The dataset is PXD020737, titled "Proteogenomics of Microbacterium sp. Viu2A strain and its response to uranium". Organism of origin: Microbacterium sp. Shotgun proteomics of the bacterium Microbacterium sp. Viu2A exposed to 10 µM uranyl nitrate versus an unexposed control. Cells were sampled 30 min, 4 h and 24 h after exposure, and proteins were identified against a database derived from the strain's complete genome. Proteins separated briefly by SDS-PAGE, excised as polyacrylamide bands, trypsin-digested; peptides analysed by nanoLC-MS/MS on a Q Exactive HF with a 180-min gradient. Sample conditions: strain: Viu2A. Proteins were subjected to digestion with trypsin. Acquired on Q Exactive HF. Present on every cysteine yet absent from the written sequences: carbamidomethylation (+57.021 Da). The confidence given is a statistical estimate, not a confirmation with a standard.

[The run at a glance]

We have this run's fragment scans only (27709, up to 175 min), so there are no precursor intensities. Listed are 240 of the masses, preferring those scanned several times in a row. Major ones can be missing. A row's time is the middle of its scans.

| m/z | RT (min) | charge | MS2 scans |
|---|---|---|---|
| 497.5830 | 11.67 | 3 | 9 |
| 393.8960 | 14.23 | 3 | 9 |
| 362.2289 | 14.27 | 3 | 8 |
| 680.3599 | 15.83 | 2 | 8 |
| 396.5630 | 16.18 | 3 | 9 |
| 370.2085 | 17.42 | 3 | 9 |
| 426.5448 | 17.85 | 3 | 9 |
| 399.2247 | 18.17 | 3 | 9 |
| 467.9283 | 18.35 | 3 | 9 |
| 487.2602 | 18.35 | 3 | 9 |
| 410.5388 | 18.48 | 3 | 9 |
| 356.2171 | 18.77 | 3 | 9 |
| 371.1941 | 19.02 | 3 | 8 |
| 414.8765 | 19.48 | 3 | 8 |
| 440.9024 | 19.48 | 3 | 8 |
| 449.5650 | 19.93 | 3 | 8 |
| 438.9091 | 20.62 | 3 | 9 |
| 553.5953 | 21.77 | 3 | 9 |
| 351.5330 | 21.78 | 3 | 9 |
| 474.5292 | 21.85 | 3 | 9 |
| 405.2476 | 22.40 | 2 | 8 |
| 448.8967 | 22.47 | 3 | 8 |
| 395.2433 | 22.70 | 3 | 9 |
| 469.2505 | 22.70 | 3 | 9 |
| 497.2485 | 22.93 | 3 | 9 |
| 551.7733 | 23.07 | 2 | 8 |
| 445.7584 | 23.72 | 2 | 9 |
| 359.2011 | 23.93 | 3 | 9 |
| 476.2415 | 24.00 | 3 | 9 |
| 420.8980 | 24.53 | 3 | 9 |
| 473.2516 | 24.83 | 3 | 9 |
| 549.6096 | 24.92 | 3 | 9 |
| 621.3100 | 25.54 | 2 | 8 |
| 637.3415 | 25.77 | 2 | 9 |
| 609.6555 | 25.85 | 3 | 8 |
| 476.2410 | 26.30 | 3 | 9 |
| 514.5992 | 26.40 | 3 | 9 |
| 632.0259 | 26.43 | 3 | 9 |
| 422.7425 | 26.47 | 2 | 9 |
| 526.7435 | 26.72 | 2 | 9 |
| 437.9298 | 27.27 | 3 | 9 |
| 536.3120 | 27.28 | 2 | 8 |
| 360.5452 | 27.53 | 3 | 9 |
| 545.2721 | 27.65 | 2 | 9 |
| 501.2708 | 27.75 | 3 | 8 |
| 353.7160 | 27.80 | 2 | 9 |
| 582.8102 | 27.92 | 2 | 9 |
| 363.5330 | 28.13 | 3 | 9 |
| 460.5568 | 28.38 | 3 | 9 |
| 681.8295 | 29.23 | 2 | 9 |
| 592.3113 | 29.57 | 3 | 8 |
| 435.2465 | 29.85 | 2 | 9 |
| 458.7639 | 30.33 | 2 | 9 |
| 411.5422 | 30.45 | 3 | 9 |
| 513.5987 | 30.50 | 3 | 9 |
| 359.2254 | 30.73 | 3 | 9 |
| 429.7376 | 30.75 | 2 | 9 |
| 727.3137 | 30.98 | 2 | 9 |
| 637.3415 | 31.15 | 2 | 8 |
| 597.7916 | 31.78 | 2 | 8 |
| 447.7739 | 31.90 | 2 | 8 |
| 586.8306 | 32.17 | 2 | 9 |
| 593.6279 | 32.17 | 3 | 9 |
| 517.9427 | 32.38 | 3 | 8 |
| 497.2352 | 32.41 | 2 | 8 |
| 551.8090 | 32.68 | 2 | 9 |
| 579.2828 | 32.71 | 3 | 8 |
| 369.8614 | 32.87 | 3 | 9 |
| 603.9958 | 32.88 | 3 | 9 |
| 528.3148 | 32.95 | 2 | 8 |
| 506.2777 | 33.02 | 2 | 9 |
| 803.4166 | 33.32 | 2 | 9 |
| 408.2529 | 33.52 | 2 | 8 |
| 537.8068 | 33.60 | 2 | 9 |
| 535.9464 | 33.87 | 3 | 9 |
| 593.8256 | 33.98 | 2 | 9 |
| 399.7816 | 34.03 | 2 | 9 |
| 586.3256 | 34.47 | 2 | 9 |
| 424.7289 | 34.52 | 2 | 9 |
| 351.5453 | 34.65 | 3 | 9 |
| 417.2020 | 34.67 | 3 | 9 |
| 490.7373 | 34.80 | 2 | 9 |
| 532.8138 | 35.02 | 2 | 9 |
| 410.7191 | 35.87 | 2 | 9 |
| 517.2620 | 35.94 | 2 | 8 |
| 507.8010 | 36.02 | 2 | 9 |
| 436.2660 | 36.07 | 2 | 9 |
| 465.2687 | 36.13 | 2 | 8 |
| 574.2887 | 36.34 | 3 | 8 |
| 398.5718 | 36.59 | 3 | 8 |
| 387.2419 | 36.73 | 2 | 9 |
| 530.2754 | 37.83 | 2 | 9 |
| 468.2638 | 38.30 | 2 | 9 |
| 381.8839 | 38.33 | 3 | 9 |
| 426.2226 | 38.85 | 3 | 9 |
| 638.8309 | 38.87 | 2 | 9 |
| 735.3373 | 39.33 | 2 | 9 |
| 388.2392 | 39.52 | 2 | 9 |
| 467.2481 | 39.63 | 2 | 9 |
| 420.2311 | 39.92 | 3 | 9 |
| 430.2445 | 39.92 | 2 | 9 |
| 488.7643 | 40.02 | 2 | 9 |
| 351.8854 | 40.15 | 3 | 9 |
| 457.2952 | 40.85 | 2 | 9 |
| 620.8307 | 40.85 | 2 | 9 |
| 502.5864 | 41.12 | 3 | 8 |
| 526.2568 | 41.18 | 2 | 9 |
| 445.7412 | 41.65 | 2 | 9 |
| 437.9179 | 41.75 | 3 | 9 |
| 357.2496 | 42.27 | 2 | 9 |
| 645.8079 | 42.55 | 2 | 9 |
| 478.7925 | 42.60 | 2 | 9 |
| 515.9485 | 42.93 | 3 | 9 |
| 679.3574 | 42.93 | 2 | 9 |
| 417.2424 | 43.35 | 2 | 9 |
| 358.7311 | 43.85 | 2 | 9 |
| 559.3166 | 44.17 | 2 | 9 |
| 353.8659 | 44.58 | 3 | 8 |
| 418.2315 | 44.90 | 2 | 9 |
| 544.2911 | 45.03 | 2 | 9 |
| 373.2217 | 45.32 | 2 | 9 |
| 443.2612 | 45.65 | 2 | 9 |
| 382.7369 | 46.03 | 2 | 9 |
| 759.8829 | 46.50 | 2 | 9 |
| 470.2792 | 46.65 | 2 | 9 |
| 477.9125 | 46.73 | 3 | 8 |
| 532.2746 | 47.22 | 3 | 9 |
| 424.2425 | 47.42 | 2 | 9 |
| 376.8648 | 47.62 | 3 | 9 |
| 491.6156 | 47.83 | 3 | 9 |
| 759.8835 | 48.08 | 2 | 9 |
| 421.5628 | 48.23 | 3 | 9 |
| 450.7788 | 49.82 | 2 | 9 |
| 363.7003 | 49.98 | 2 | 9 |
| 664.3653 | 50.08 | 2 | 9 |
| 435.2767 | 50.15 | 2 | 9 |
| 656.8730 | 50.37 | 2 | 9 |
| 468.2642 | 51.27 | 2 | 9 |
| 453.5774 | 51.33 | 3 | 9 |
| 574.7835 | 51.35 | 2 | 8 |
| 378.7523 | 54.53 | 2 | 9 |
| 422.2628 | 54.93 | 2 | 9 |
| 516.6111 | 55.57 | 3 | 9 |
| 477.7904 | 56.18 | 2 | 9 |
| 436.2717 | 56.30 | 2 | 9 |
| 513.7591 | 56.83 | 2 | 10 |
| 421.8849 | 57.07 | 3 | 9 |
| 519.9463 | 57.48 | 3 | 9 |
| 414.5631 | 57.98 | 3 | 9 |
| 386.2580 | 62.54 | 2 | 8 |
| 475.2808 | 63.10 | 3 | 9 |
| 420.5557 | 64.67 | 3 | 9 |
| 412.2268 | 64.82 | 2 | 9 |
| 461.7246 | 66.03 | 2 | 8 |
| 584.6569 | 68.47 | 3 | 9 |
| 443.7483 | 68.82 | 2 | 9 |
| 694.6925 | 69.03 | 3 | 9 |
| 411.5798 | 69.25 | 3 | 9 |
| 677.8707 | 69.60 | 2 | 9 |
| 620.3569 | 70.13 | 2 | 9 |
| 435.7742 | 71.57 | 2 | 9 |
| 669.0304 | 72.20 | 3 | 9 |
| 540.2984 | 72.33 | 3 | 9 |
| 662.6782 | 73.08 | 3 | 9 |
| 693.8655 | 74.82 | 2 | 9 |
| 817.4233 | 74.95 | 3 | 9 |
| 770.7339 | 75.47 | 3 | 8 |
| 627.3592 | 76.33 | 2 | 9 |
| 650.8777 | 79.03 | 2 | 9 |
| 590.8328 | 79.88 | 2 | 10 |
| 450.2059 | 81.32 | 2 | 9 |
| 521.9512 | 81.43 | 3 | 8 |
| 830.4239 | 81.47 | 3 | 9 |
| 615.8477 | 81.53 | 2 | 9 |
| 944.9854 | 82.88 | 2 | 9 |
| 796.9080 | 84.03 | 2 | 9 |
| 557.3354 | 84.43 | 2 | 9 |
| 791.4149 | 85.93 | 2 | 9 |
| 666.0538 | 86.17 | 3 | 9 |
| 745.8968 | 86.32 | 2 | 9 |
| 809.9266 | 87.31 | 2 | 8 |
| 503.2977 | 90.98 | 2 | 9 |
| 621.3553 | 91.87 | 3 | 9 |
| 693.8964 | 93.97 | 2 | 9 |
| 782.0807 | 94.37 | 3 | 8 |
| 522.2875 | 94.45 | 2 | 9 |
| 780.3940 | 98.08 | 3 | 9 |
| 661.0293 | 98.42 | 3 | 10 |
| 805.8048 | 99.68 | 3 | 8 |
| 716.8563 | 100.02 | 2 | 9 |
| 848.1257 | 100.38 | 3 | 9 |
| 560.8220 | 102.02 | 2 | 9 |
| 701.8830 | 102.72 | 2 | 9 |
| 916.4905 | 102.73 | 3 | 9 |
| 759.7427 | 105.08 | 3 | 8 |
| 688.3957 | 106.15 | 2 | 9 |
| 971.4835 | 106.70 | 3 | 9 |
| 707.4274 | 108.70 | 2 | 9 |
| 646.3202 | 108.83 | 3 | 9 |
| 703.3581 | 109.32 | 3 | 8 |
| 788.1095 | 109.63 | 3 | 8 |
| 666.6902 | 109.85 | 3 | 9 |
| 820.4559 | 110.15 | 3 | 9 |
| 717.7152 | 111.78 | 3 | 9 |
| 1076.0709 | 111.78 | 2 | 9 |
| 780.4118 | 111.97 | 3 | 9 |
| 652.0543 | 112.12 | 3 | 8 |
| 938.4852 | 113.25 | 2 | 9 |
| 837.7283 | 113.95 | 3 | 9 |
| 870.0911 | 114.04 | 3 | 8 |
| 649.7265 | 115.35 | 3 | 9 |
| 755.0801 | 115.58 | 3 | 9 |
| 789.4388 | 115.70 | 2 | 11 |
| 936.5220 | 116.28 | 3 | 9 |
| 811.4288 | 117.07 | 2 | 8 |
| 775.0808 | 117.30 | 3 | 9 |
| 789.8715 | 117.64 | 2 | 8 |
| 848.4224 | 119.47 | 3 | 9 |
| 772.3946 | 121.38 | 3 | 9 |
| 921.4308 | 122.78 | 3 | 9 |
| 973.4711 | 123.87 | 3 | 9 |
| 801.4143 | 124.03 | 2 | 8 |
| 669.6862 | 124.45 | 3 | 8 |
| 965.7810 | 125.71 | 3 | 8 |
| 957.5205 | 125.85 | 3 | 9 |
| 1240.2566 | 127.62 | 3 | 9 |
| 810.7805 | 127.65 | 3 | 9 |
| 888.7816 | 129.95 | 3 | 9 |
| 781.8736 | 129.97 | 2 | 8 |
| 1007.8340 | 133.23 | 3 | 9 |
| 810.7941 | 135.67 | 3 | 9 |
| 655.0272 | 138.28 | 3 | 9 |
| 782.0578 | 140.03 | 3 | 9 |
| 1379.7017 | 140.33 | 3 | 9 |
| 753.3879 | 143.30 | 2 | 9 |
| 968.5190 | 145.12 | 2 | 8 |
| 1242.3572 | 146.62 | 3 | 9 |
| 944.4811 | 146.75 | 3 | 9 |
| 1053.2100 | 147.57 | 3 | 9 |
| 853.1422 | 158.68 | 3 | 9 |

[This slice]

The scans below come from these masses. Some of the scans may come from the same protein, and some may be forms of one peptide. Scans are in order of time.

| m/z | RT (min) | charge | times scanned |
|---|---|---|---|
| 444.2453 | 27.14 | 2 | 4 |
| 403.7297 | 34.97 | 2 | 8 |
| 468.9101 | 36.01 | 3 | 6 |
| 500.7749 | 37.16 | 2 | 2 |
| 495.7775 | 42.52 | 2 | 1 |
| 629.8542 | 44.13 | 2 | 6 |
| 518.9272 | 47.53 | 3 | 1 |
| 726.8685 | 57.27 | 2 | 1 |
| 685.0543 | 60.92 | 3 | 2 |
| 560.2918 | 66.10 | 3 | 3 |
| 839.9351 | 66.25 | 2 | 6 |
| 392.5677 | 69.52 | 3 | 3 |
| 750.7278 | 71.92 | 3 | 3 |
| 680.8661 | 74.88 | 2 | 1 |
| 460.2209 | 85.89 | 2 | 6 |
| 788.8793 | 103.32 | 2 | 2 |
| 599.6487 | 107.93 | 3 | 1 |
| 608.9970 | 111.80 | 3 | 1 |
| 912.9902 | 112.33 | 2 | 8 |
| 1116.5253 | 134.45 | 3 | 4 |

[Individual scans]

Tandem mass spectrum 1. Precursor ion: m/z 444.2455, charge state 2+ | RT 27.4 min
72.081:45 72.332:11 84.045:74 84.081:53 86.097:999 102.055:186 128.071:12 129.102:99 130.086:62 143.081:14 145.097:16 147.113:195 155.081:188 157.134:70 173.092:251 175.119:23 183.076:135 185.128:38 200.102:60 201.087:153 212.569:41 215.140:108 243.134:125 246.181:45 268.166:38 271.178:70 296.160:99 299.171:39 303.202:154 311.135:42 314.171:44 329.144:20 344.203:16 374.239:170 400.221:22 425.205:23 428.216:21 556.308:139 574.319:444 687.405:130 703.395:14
ID: EALEAAGVK 99%
Protein: Succinate--CoA ligase [ADP-forming] subunit alpha (sucD, A0AAJ5VD31, Microbacterium maritypicum)
Peak labels: 86.097 is immonium L/I, 574.319 is y6, 173.092 is a2, 147.113 is y1, 102.055 is a1, 374.239 is y4, 303.202 is y3, 201.087 is b2, 556.308 is y6-H2O, 183.076 is b2-H2O, 687.405 is y7, 243.134 is int(LE), 215.140 is int(LE-CO), 129.102 is y1-H2O, 296.160 is b3-H2O, 84.045 is immonium E-H2O, 157.134 is int(AL-CO), 130.086 is y1-NH3, 200.102 is int(AAG), 84.081 is immonium K-NH3, 246.181 is y2, 72.081 is immonium V, 314.171 is b3, 299.171 is int(AAGV), 185.128 is int(AL), 425.205 is b4-H2O, 329.144 is int(EAAG), 344.203 is y7(2+), 143.081 is int(AA)

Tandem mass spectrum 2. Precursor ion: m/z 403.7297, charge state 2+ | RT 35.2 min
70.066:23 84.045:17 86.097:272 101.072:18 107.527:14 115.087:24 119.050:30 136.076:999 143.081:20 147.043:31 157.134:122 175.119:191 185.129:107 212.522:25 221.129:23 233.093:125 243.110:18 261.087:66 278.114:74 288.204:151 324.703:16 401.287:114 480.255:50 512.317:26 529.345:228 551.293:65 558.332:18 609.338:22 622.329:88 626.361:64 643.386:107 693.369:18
ID: LAAAGFTR 99%
Protein: M18 family aminopeptidase (PWF71_14280, A0AAJ5VA27, Microbacterium maritypicum)
Peak labels: 86.097 is immonium L/I, 175.119 is y1, 157.134 is a2, 185.129 is b2, 622.329 is y6, 551.293 is y5, 480.255 is y4, 693.369 is y7

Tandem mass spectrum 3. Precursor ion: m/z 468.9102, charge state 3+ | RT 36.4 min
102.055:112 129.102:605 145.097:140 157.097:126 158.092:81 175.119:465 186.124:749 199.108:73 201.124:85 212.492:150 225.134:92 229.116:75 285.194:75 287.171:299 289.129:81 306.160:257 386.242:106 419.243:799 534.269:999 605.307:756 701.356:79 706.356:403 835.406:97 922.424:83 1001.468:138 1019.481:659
ID: VGKTPSETADLMR 99%
Protein: Succinate--CoA ligase [ADP-forming] subunit alpha (sucD, A0AAJ5VD31, Microbacterium maritypicum)
Peak labels: 534.269 is y4, 419.243 is y3, 605.307 is y5, 186.124 is int(GK), 1019.481 is y9, 129.102 is a2, 175.119 is y1, 706.356 is y6, 287.171 is int(GKT), 306.160 is y2, 1001.468 is y9-H2O, 157.097 is b2, 102.055 is immonium E, 386.242 is b4, 201.124 is int(DL-CO), 922.424 is y8, 158.092 is y1-NH3, 289.129 is y2-NH3, 285.194 is b3, 229.116 is int(DL), 199.108 is int(TP)

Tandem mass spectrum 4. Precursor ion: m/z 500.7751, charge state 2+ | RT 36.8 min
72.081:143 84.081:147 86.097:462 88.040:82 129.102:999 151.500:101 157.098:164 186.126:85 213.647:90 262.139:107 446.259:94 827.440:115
ID: GVNNGLALDK 90%
Protein: M18 family aminopeptidase (PWF71_14280, A0AAJ5VA27, Microbacterium maritypicum)
Peak labels: 129.102 is a2, 86.097 is immonium L/I, 157.098 is b2, 84.081 is immonium K-NH3, 72.081 is immonium V, 827.440 is y8-NH3, 262.139 is y2, 446.259 is y4, 88.040 is immonium D

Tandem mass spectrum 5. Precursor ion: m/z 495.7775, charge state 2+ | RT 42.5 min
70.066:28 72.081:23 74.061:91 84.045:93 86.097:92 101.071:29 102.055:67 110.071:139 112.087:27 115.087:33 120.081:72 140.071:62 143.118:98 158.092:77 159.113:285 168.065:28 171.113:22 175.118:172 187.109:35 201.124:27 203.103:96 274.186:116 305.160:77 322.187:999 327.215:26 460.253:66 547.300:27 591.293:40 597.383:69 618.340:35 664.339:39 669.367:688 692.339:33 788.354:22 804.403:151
ID: GLRGVADFR 98%
Protein: Amidohydrolase (DC432_14890, A0A2T7VZK8, Microbacterium testaceum)
Peak labels: 322.187 is y2, 669.367 is b7, 175.118 is y1, 143.118 is a2, 86.097 is immonium L/I, 158.092 is y1-NH3, 305.160 is y2-NH3, 120.081 is immonium F, 664.339 is y6, 112.087 is immonium R-NH3, 327.215 is b3, 72.081 is immonium V, 171.113 is b2

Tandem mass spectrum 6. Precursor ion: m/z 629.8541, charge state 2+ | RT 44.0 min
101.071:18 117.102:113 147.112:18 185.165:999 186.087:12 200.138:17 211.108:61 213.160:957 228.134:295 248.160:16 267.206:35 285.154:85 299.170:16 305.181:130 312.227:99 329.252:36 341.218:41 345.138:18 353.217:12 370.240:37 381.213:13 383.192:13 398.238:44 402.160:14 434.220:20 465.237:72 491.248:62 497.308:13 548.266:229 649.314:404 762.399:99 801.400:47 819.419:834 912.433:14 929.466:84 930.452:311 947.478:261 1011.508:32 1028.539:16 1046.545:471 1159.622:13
ID: VIVQGITGGEGTK 99%
Protein: Succinate--CoA ligase [ADP-forming] subunit alpha (sucD, A0AAJ5VD31, Microbacterium maritypicum)
Peak labels: 185.165 is a2, 213.160 is b2, 819.419 is y9, 1046.545 is y11, 649.314 is y7, 930.452 is y10-NH3, 228.134 is int(VQ), 947.478 is y10, 548.266 is y6, 305.181 is y3, 762.399 is y8, 312.227 is b3, 285.154 is int(VQG), 929.466 is y10-H2O, 465.237 is y10-H2O(2+), 491.248 is y5, 398.238 is int(IVQG), 341.218 is int(IVQ), 434.220 is y4, 345.138 is int(TGGE), 101.071 is immonium Q, 147.112 is y1, 200.138 is int(VQ-CO), 299.170 is int(QGI), 1028.539 is y11-H2O, 248.160 is y2, 497.308 is b5, 1159.622 is y12, 186.087 is int(QG)

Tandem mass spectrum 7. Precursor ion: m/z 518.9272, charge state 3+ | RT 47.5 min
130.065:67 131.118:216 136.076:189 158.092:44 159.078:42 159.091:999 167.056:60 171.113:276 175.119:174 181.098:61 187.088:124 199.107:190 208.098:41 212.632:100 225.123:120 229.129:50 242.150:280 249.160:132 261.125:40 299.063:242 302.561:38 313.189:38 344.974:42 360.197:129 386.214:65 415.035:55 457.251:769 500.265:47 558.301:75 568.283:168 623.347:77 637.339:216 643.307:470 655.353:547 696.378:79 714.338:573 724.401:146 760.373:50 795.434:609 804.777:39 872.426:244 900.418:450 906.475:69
ID: LREEDAWPTPAGGR 99%
Protein: M18 family aminopeptidase (PWF71_14280, A0AAJ5VA27, Microbacterium maritypicum)
Peak labels: 159.091 is immonium W, 457.251 is y5, 714.338 is b6, 655.353 is y7, 643.307 is b5, 900.418 is b7, 171.113 is int(PT-CO), 872.426 is a7, 637.339 is y7-H2O, 199.107 is int(PT), 175.119 is y1, 360.197 is y4, 558.301 is y6, 181.098 is int(PT-H2O), 229.129 is y5(2+), 158.092 is y1-NH3
Looks chimeric with: LQATYALTR, charge 2, m/z 518.79; its peaks: 242.150 is b2, 313.189 is b3, 623.347 is y5, 724.401 is y6, 795.434 is y7

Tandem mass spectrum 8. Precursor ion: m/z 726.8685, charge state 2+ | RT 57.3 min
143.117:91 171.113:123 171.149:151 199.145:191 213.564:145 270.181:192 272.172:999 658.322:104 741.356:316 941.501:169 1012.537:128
ID: VVAVIDDPDAADPR 90%
Protein: Alanine racemase (MLI01_13190, A0A4Y4B828, Microbacterium maritypicum)
Peak labels: 272.172 is y2, 741.356 is y7, 270.181 is b3, 199.145 is b2, 171.149 is a2, 171.113 is int(VA), 143.117 is int(VA-CO)

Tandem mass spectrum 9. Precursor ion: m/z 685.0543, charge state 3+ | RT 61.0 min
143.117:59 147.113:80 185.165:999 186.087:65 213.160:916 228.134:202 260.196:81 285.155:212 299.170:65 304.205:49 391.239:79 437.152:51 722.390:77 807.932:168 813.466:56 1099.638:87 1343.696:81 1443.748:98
Against scan 6, this peptide measures about 794.45 Da heavier. Shared peaks include scan 6's b2 and y1. Shifted by that mass: scan 6's y3 to 1099.638 (y10 here), y7 to 1443.748 (y14 here).
ID: VIVQGITGGEGTKHTALMLK 90%
Protein: Succinate--CoA ligase [ADP-forming] subunit alpha (sucD, A0AAJ5VD31, Microbacterium maritypicum)
Peak labels: 185.165 is a2, 213.160 is b2, 285.155 is int(VQG), 228.134 is int(VQ), 1443.748 is y14, 1099.638 is y10, 260.196 is y2, 147.113 is y1, 391.239 is y3, 722.390 is y14(2+), 299.170 is int(QGI), 186.087 is int(QG), 813.466 is y7

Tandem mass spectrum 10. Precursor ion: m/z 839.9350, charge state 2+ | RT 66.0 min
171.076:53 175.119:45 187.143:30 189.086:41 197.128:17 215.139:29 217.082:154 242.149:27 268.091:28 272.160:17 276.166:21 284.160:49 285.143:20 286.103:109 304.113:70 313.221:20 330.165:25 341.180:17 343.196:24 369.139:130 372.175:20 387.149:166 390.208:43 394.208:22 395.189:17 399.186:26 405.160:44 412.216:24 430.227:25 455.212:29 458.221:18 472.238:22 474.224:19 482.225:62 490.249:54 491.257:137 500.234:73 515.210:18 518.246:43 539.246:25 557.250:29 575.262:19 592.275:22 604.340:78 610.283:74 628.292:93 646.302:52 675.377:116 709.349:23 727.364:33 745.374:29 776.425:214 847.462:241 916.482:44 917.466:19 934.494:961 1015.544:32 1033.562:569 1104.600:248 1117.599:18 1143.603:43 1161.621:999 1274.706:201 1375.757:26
ID: TDSTLGAVSATAITNTR 99%
Protein: Amidohydrolase (DC432_14890, A0A2T7VZK8, Microbacterium testaceum)
Peak labels: 1161.621 is y12, 934.494 is y9, 1033.562 is y10, 1104.600 is y11, 847.462 is y8, 776.425 is y7, 1274.706 is y13, 387.149 is b4-H2O, 217.082 is b2, 491.257 is y4, 675.377 is y6, 286.103 is b3-H2O, 628.292 is b7-H2O, 604.340 is y5, 500.234 is b5-H2O, 304.113 is b3, 490.249 is a5, 646.302 is b7, 175.119 is y1, 916.482 is y9-H2O, 405.160 is b4, 518.246 is b5, 1143.603 is y12-H2O, 390.208 is y3, 189.086 is a2, 727.364 is b8-H2O, 1015.544 is y10-H2O, 187.143 is int(TL-CO), 745.374 is b8, 215.139 is int(TL), 557.250 is b6-H2O, 242.149 is int(LGA), 1375.757 is y14, 430.227 is int(ITNT), 343.196 is int(TLGA), 276.166 is y2, 575.262 is b6, 917.466 is y9-NH3, 197.128 is int(TL-H2O), 272.160 is int(TLG)

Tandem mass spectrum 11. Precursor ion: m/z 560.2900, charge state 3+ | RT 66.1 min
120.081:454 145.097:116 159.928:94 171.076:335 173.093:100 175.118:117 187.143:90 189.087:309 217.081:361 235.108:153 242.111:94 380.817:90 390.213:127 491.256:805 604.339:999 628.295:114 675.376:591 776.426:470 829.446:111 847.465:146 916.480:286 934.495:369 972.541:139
Same neutral mass as scan 10, in a different charge state and at about the same time. The peaks in common include that scan's y1, y3, y4, y5, y6, y7, y8 and y9.
ID: TDSTLGAVSATAITNTR 99%
Protein: Amidohydrolase (DC432_14890, A0A2T7VZK8, Microbacterium testaceum)
Peak labels: 604.339 is y5, 491.256 is y4, 675.376 is y6, 776.426 is y7, 934.495 is y9, 217.081 is b2, 189.087 is a2, 916.480 is y9-H2O, 847.465 is y8, 390.213 is y3, 175.118 is y1, 145.097 is int(AT-CO), 628.295 is b7-H2O, 829.446 is y8-H2O, 173.093 is int(AT)

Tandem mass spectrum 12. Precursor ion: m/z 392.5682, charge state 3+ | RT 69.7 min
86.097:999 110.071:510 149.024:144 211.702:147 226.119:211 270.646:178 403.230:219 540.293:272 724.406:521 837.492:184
ID: LPQLAIHLDR 90%
Protein: M18 family aminopeptidase (PWF71_14280, A0AAJ5VA27, Microbacterium maritypicum)
Peak labels: 86.097 is immonium L/I, 724.406 is y6, 110.071 is immonium H, 540.293 is y4, 403.230 is y3, 226.119 is int(PQ), 837.492 is y7, 270.646 is y4(2+)

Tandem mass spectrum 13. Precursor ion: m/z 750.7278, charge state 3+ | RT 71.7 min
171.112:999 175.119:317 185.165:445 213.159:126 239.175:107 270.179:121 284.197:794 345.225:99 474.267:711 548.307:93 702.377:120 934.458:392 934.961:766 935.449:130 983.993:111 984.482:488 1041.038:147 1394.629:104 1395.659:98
ID: AVIVGMQVDQDRHVIDEAVR 90%
Protein: Universal stress protein (NMQ05_02110, A0ACD4B7J3, Microbacterium maritypicum)
Peak labels: 171.112 is b2, 284.197 is b3, 934.961 is y16(2+) M+1, 474.267 is y4, 185.165 is int(VI-CO), 934.458 is y16(2+), 175.119 is y1, 213.159 is int(VI), 702.377 is y6, 983.993 is y17(2+), 345.225 is y3

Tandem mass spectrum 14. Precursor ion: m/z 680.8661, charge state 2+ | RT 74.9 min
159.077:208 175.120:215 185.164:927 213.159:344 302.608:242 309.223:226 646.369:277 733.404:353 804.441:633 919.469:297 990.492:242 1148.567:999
ID: LVSAADASPLGFGR 99%
Protein: RDD domain-containing protein (F6W70_12125, A0AAD3ZY81, Microbacterium maritypicum)
Peak labels: 1148.567 is y12, 185.164 is a2, 804.441 is y8, 733.404 is y7, 213.159 is b2, 919.469 is y9, 646.369 is y6, 990.492 is y10, 175.120 is y1, 159.077 is int(SA)

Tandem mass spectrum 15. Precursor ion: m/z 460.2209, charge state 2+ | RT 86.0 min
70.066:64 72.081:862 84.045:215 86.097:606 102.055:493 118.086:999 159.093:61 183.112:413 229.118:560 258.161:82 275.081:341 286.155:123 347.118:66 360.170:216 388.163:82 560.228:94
ID: VWCGGIEV 90%
Protein: Amidohydrolase (DC432_14890, A0A2T7VZK8, Microbacterium testaceum)
Peak labels: 118.086 is y1, 72.081 is immonium V, 86.097 is immonium L/I, 229.118 is y2-H2O, 102.055 is immonium E, 275.081 is int(CGG), 84.045 is immonium E-H2O, 286.155 is b2, 560.228 is b5, 258.161 is a2, 388.163 is int(CGGI), 347.118 is int(WC), 159.093 is immonium W

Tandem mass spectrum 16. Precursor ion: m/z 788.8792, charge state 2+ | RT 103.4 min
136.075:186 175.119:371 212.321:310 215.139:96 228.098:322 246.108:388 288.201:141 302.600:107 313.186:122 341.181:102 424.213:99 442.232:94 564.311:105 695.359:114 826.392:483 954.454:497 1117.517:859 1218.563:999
ID: SGTLTYQMMFELR 99%
Protein: Succinate--CoA ligase [ADP-forming] subunit alpha (sucD, A0AAJ5VD31, Microbacterium maritypicum)
Peak labels: 1218.563 is y9, 1117.517 is y8, 954.454 is y7, 826.392 is y6, 246.108 is b3, 175.119 is y1, 228.098 is b3-H2O, 136.075 is immonium Y, 288.201 is y2, 695.359 is y5, 564.311 is y4, 341.181 is b4-H2O, 215.139 is int(TL), 442.232 is b5-H2O

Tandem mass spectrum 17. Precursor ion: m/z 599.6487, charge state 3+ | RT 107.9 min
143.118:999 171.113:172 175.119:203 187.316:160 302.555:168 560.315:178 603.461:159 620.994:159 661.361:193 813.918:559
ID: GIGESIREFFTGSVAAR 90%
Protein: Universal stress protein (NMQ05_02110, A0ACD4B7J3, Microbacterium maritypicum)
Peak labels: 143.118 is a2, 813.918 is y15(2+), 175.119 is y1, 661.361 is y7, 560.315 is y6, 171.113 is b2

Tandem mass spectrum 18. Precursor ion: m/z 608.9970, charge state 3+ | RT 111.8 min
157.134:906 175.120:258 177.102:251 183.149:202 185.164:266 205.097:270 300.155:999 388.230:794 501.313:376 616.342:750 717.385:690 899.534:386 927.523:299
ID: ADLVLVDGDPLTDIAAAR 90%
Protein: Amidohydrolase (DC432_14890, A0A2T7VZK8, Microbacterium testaceum)
Peak labels: 300.155 is b3, 388.230 is y4, 616.342 is y6, 717.385 is y7, 501.313 is y5, 927.523 is y9, 175.120 is y1

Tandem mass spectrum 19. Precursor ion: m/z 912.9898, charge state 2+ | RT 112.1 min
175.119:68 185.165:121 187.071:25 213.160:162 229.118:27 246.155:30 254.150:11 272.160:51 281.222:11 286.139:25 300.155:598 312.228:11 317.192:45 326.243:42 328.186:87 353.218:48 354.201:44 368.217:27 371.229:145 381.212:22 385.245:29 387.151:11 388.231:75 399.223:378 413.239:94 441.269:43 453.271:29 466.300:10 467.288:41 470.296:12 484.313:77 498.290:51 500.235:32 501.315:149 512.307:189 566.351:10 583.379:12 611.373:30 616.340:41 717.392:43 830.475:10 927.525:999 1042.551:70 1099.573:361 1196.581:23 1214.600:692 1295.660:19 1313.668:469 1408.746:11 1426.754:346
The same neutral mass as scan 18, in a different charge state and at about the same time. Recurring here: scan 18's b3, y1, y4, y5, y6, y7 and y9.
ID: ADLVLVDGDPLTDIAAAR 99%
Protein: Amidohydrolase (DC432_14890, A0A2T7VZK8, Microbacterium testaceum)
Peak labels: 927.525 is y9, 1214.600 is y12, 300.155 is b3, 1313.668 is y13, 399.223 is b4, 1099.573 is y11, 1426.754 is y14, 512.307 is b5, 213.160 is int(LV), 501.315 is y5, 371.229 is a4, 185.165 is int(LV-CO), 328.186 is int(DLV), 484.313 is a5, 388.231 is y4, 1042.551 is y10, 175.119 is y1, 272.160 is a3, 317.192 is y3, 441.269 is int(DLVL), 717.392 is y7, 326.243 is int(LVL), 616.340 is y6, 246.155 is y2, 611.373 is b6, 229.118 is int(DL), 187.071 is b2, 1196.581 is y12-H2O, 381.212 is b4-H2O, 1295.660 is y13-H2O, 583.379 is a6, 387.151 is int(VDGD), 312.228 is int(VLV), 1408.746 is y14-H2O, 830.475 is y8

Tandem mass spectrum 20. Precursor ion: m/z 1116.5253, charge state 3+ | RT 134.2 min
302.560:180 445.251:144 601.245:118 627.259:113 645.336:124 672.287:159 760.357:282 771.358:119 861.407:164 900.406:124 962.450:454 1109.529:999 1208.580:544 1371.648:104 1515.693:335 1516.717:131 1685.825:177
ID: VADEDAAVELANDTTFGLGSYVFTTDAEQAAR 90%
Protein: a variant or close relative of NAD-dependent succinate-semialdehyde dehydrogenase (F6W70_03230, A0AAD3X368, Microbacterium maritypicum)
Peak labels: 1109.529 is y10, 1208.580 is y11, 962.450 is y9, 1515.693 is b15, 760.357 is y7, 1685.825 is y16, 861.407 is y8, 672.287 is b7, 445.251 is y4, 645.336 is y6, 900.406 is b9, 771.358 is b8, 601.245 is b6, 1371.648 is y12

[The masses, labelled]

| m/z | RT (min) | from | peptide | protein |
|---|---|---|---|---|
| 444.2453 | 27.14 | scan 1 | EALEAAGVK | sucD |
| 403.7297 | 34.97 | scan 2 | LAAAGFTR | M18 family aminopeptidase (A0AAJ5VA27) |
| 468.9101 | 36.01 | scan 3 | VGKTPSETADLMR | sucD |
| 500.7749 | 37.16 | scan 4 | GVNNGLALDK | M18 family aminopeptidase (A0AAJ5VA27) |
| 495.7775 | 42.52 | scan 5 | GLRGVADFR | Amidohydrolase (A0A2T7VZK8) |
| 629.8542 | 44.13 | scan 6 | VIVQGITGGEGTK | sucD |
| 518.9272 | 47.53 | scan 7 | LREEDAWPTPAGGR | M18 family aminopeptidase (A0AAJ5VA27) |
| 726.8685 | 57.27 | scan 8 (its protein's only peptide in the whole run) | VVAVIDDPDAADPR | Alanine racemase (A0A4Y4B828) (rests on one peptide) |
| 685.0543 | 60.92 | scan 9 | VIVQGITGGEGTKHTALMLK | sucD |
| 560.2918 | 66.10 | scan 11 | TDSTLGAVSATAITNTR | Amidohydrolase (A0A2T7VZK8) |
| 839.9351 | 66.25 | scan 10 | TDSTLGAVSATAITNTR | Amidohydrolase (A0A2T7VZK8) |
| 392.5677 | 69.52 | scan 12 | LPQLAIHLDR | M18 family aminopeptidase (A0AAJ5VA27) |
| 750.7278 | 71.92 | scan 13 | AVIVGMQVDQDRHVIDEAVR | Universal stress protein (A0ACD4B7J3) |
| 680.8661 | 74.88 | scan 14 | LVSAADASPLGFGR | RDD domain-containing protein (A0AAD3ZY81) |
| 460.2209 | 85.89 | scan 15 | VWCGGIEV | Amidohydrolase (A0A2T7VZK8) |
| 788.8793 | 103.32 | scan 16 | SGTLTYQMMFELR | sucD |
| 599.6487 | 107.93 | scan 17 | GIGESIREFFTGSVAAR | Universal stress protein (A0ACD4B7J3) |
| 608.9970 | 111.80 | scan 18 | ADLVLVDGDPLTDIAAAR | Amidohydrolase (A0A2T7VZK8) |
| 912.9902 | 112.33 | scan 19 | ADLVLVDGDPLTDIAAAR | Amidohydrolase (A0A2T7VZK8) |
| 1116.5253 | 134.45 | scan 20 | VADEDAAVELANDTTFGLGSYVFTTDAEQAAR | a variant or close relative of NAD-dependent succinate-semialdehyde dehydrogenase (A0AAD3X368) |

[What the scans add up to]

- Scans 1, 3, 6, 9 and 16: 5 peptides of Succinate--CoA ligase [ADP-forming] subunit alpha (sucD, A0AAJ5VD31, Microbacterium maritypicum). These scans cover residues 11-30, 165-177 and 273-294 of its 300 residues.
- Scans 2, 4, 7 and 12: 4 peptides of M18 family aminopeptidase (PWF71_14280, A0AAJ5VA27, Microbacterium maritypicum). These scans cover residues 35-56 and 150-169 of its 427 residues.
- Scans 5, 10, 11, 15, 18 and 19: 4 peptides of Amidohydrolase (DC432_14890, A0A2T7VZK8, Microbacterium testaceum). These scans cover residues 2-18, 105-113, 359-376 and 381-388 of its 388 residues.
- Scans 13 and 17: 2 peptides of Universal stress protein (NMQ05_02110, A0ACD4B7J3, Microbacterium maritypicum). These scans cover residues 21-40 and 136-152 of its 181 residues.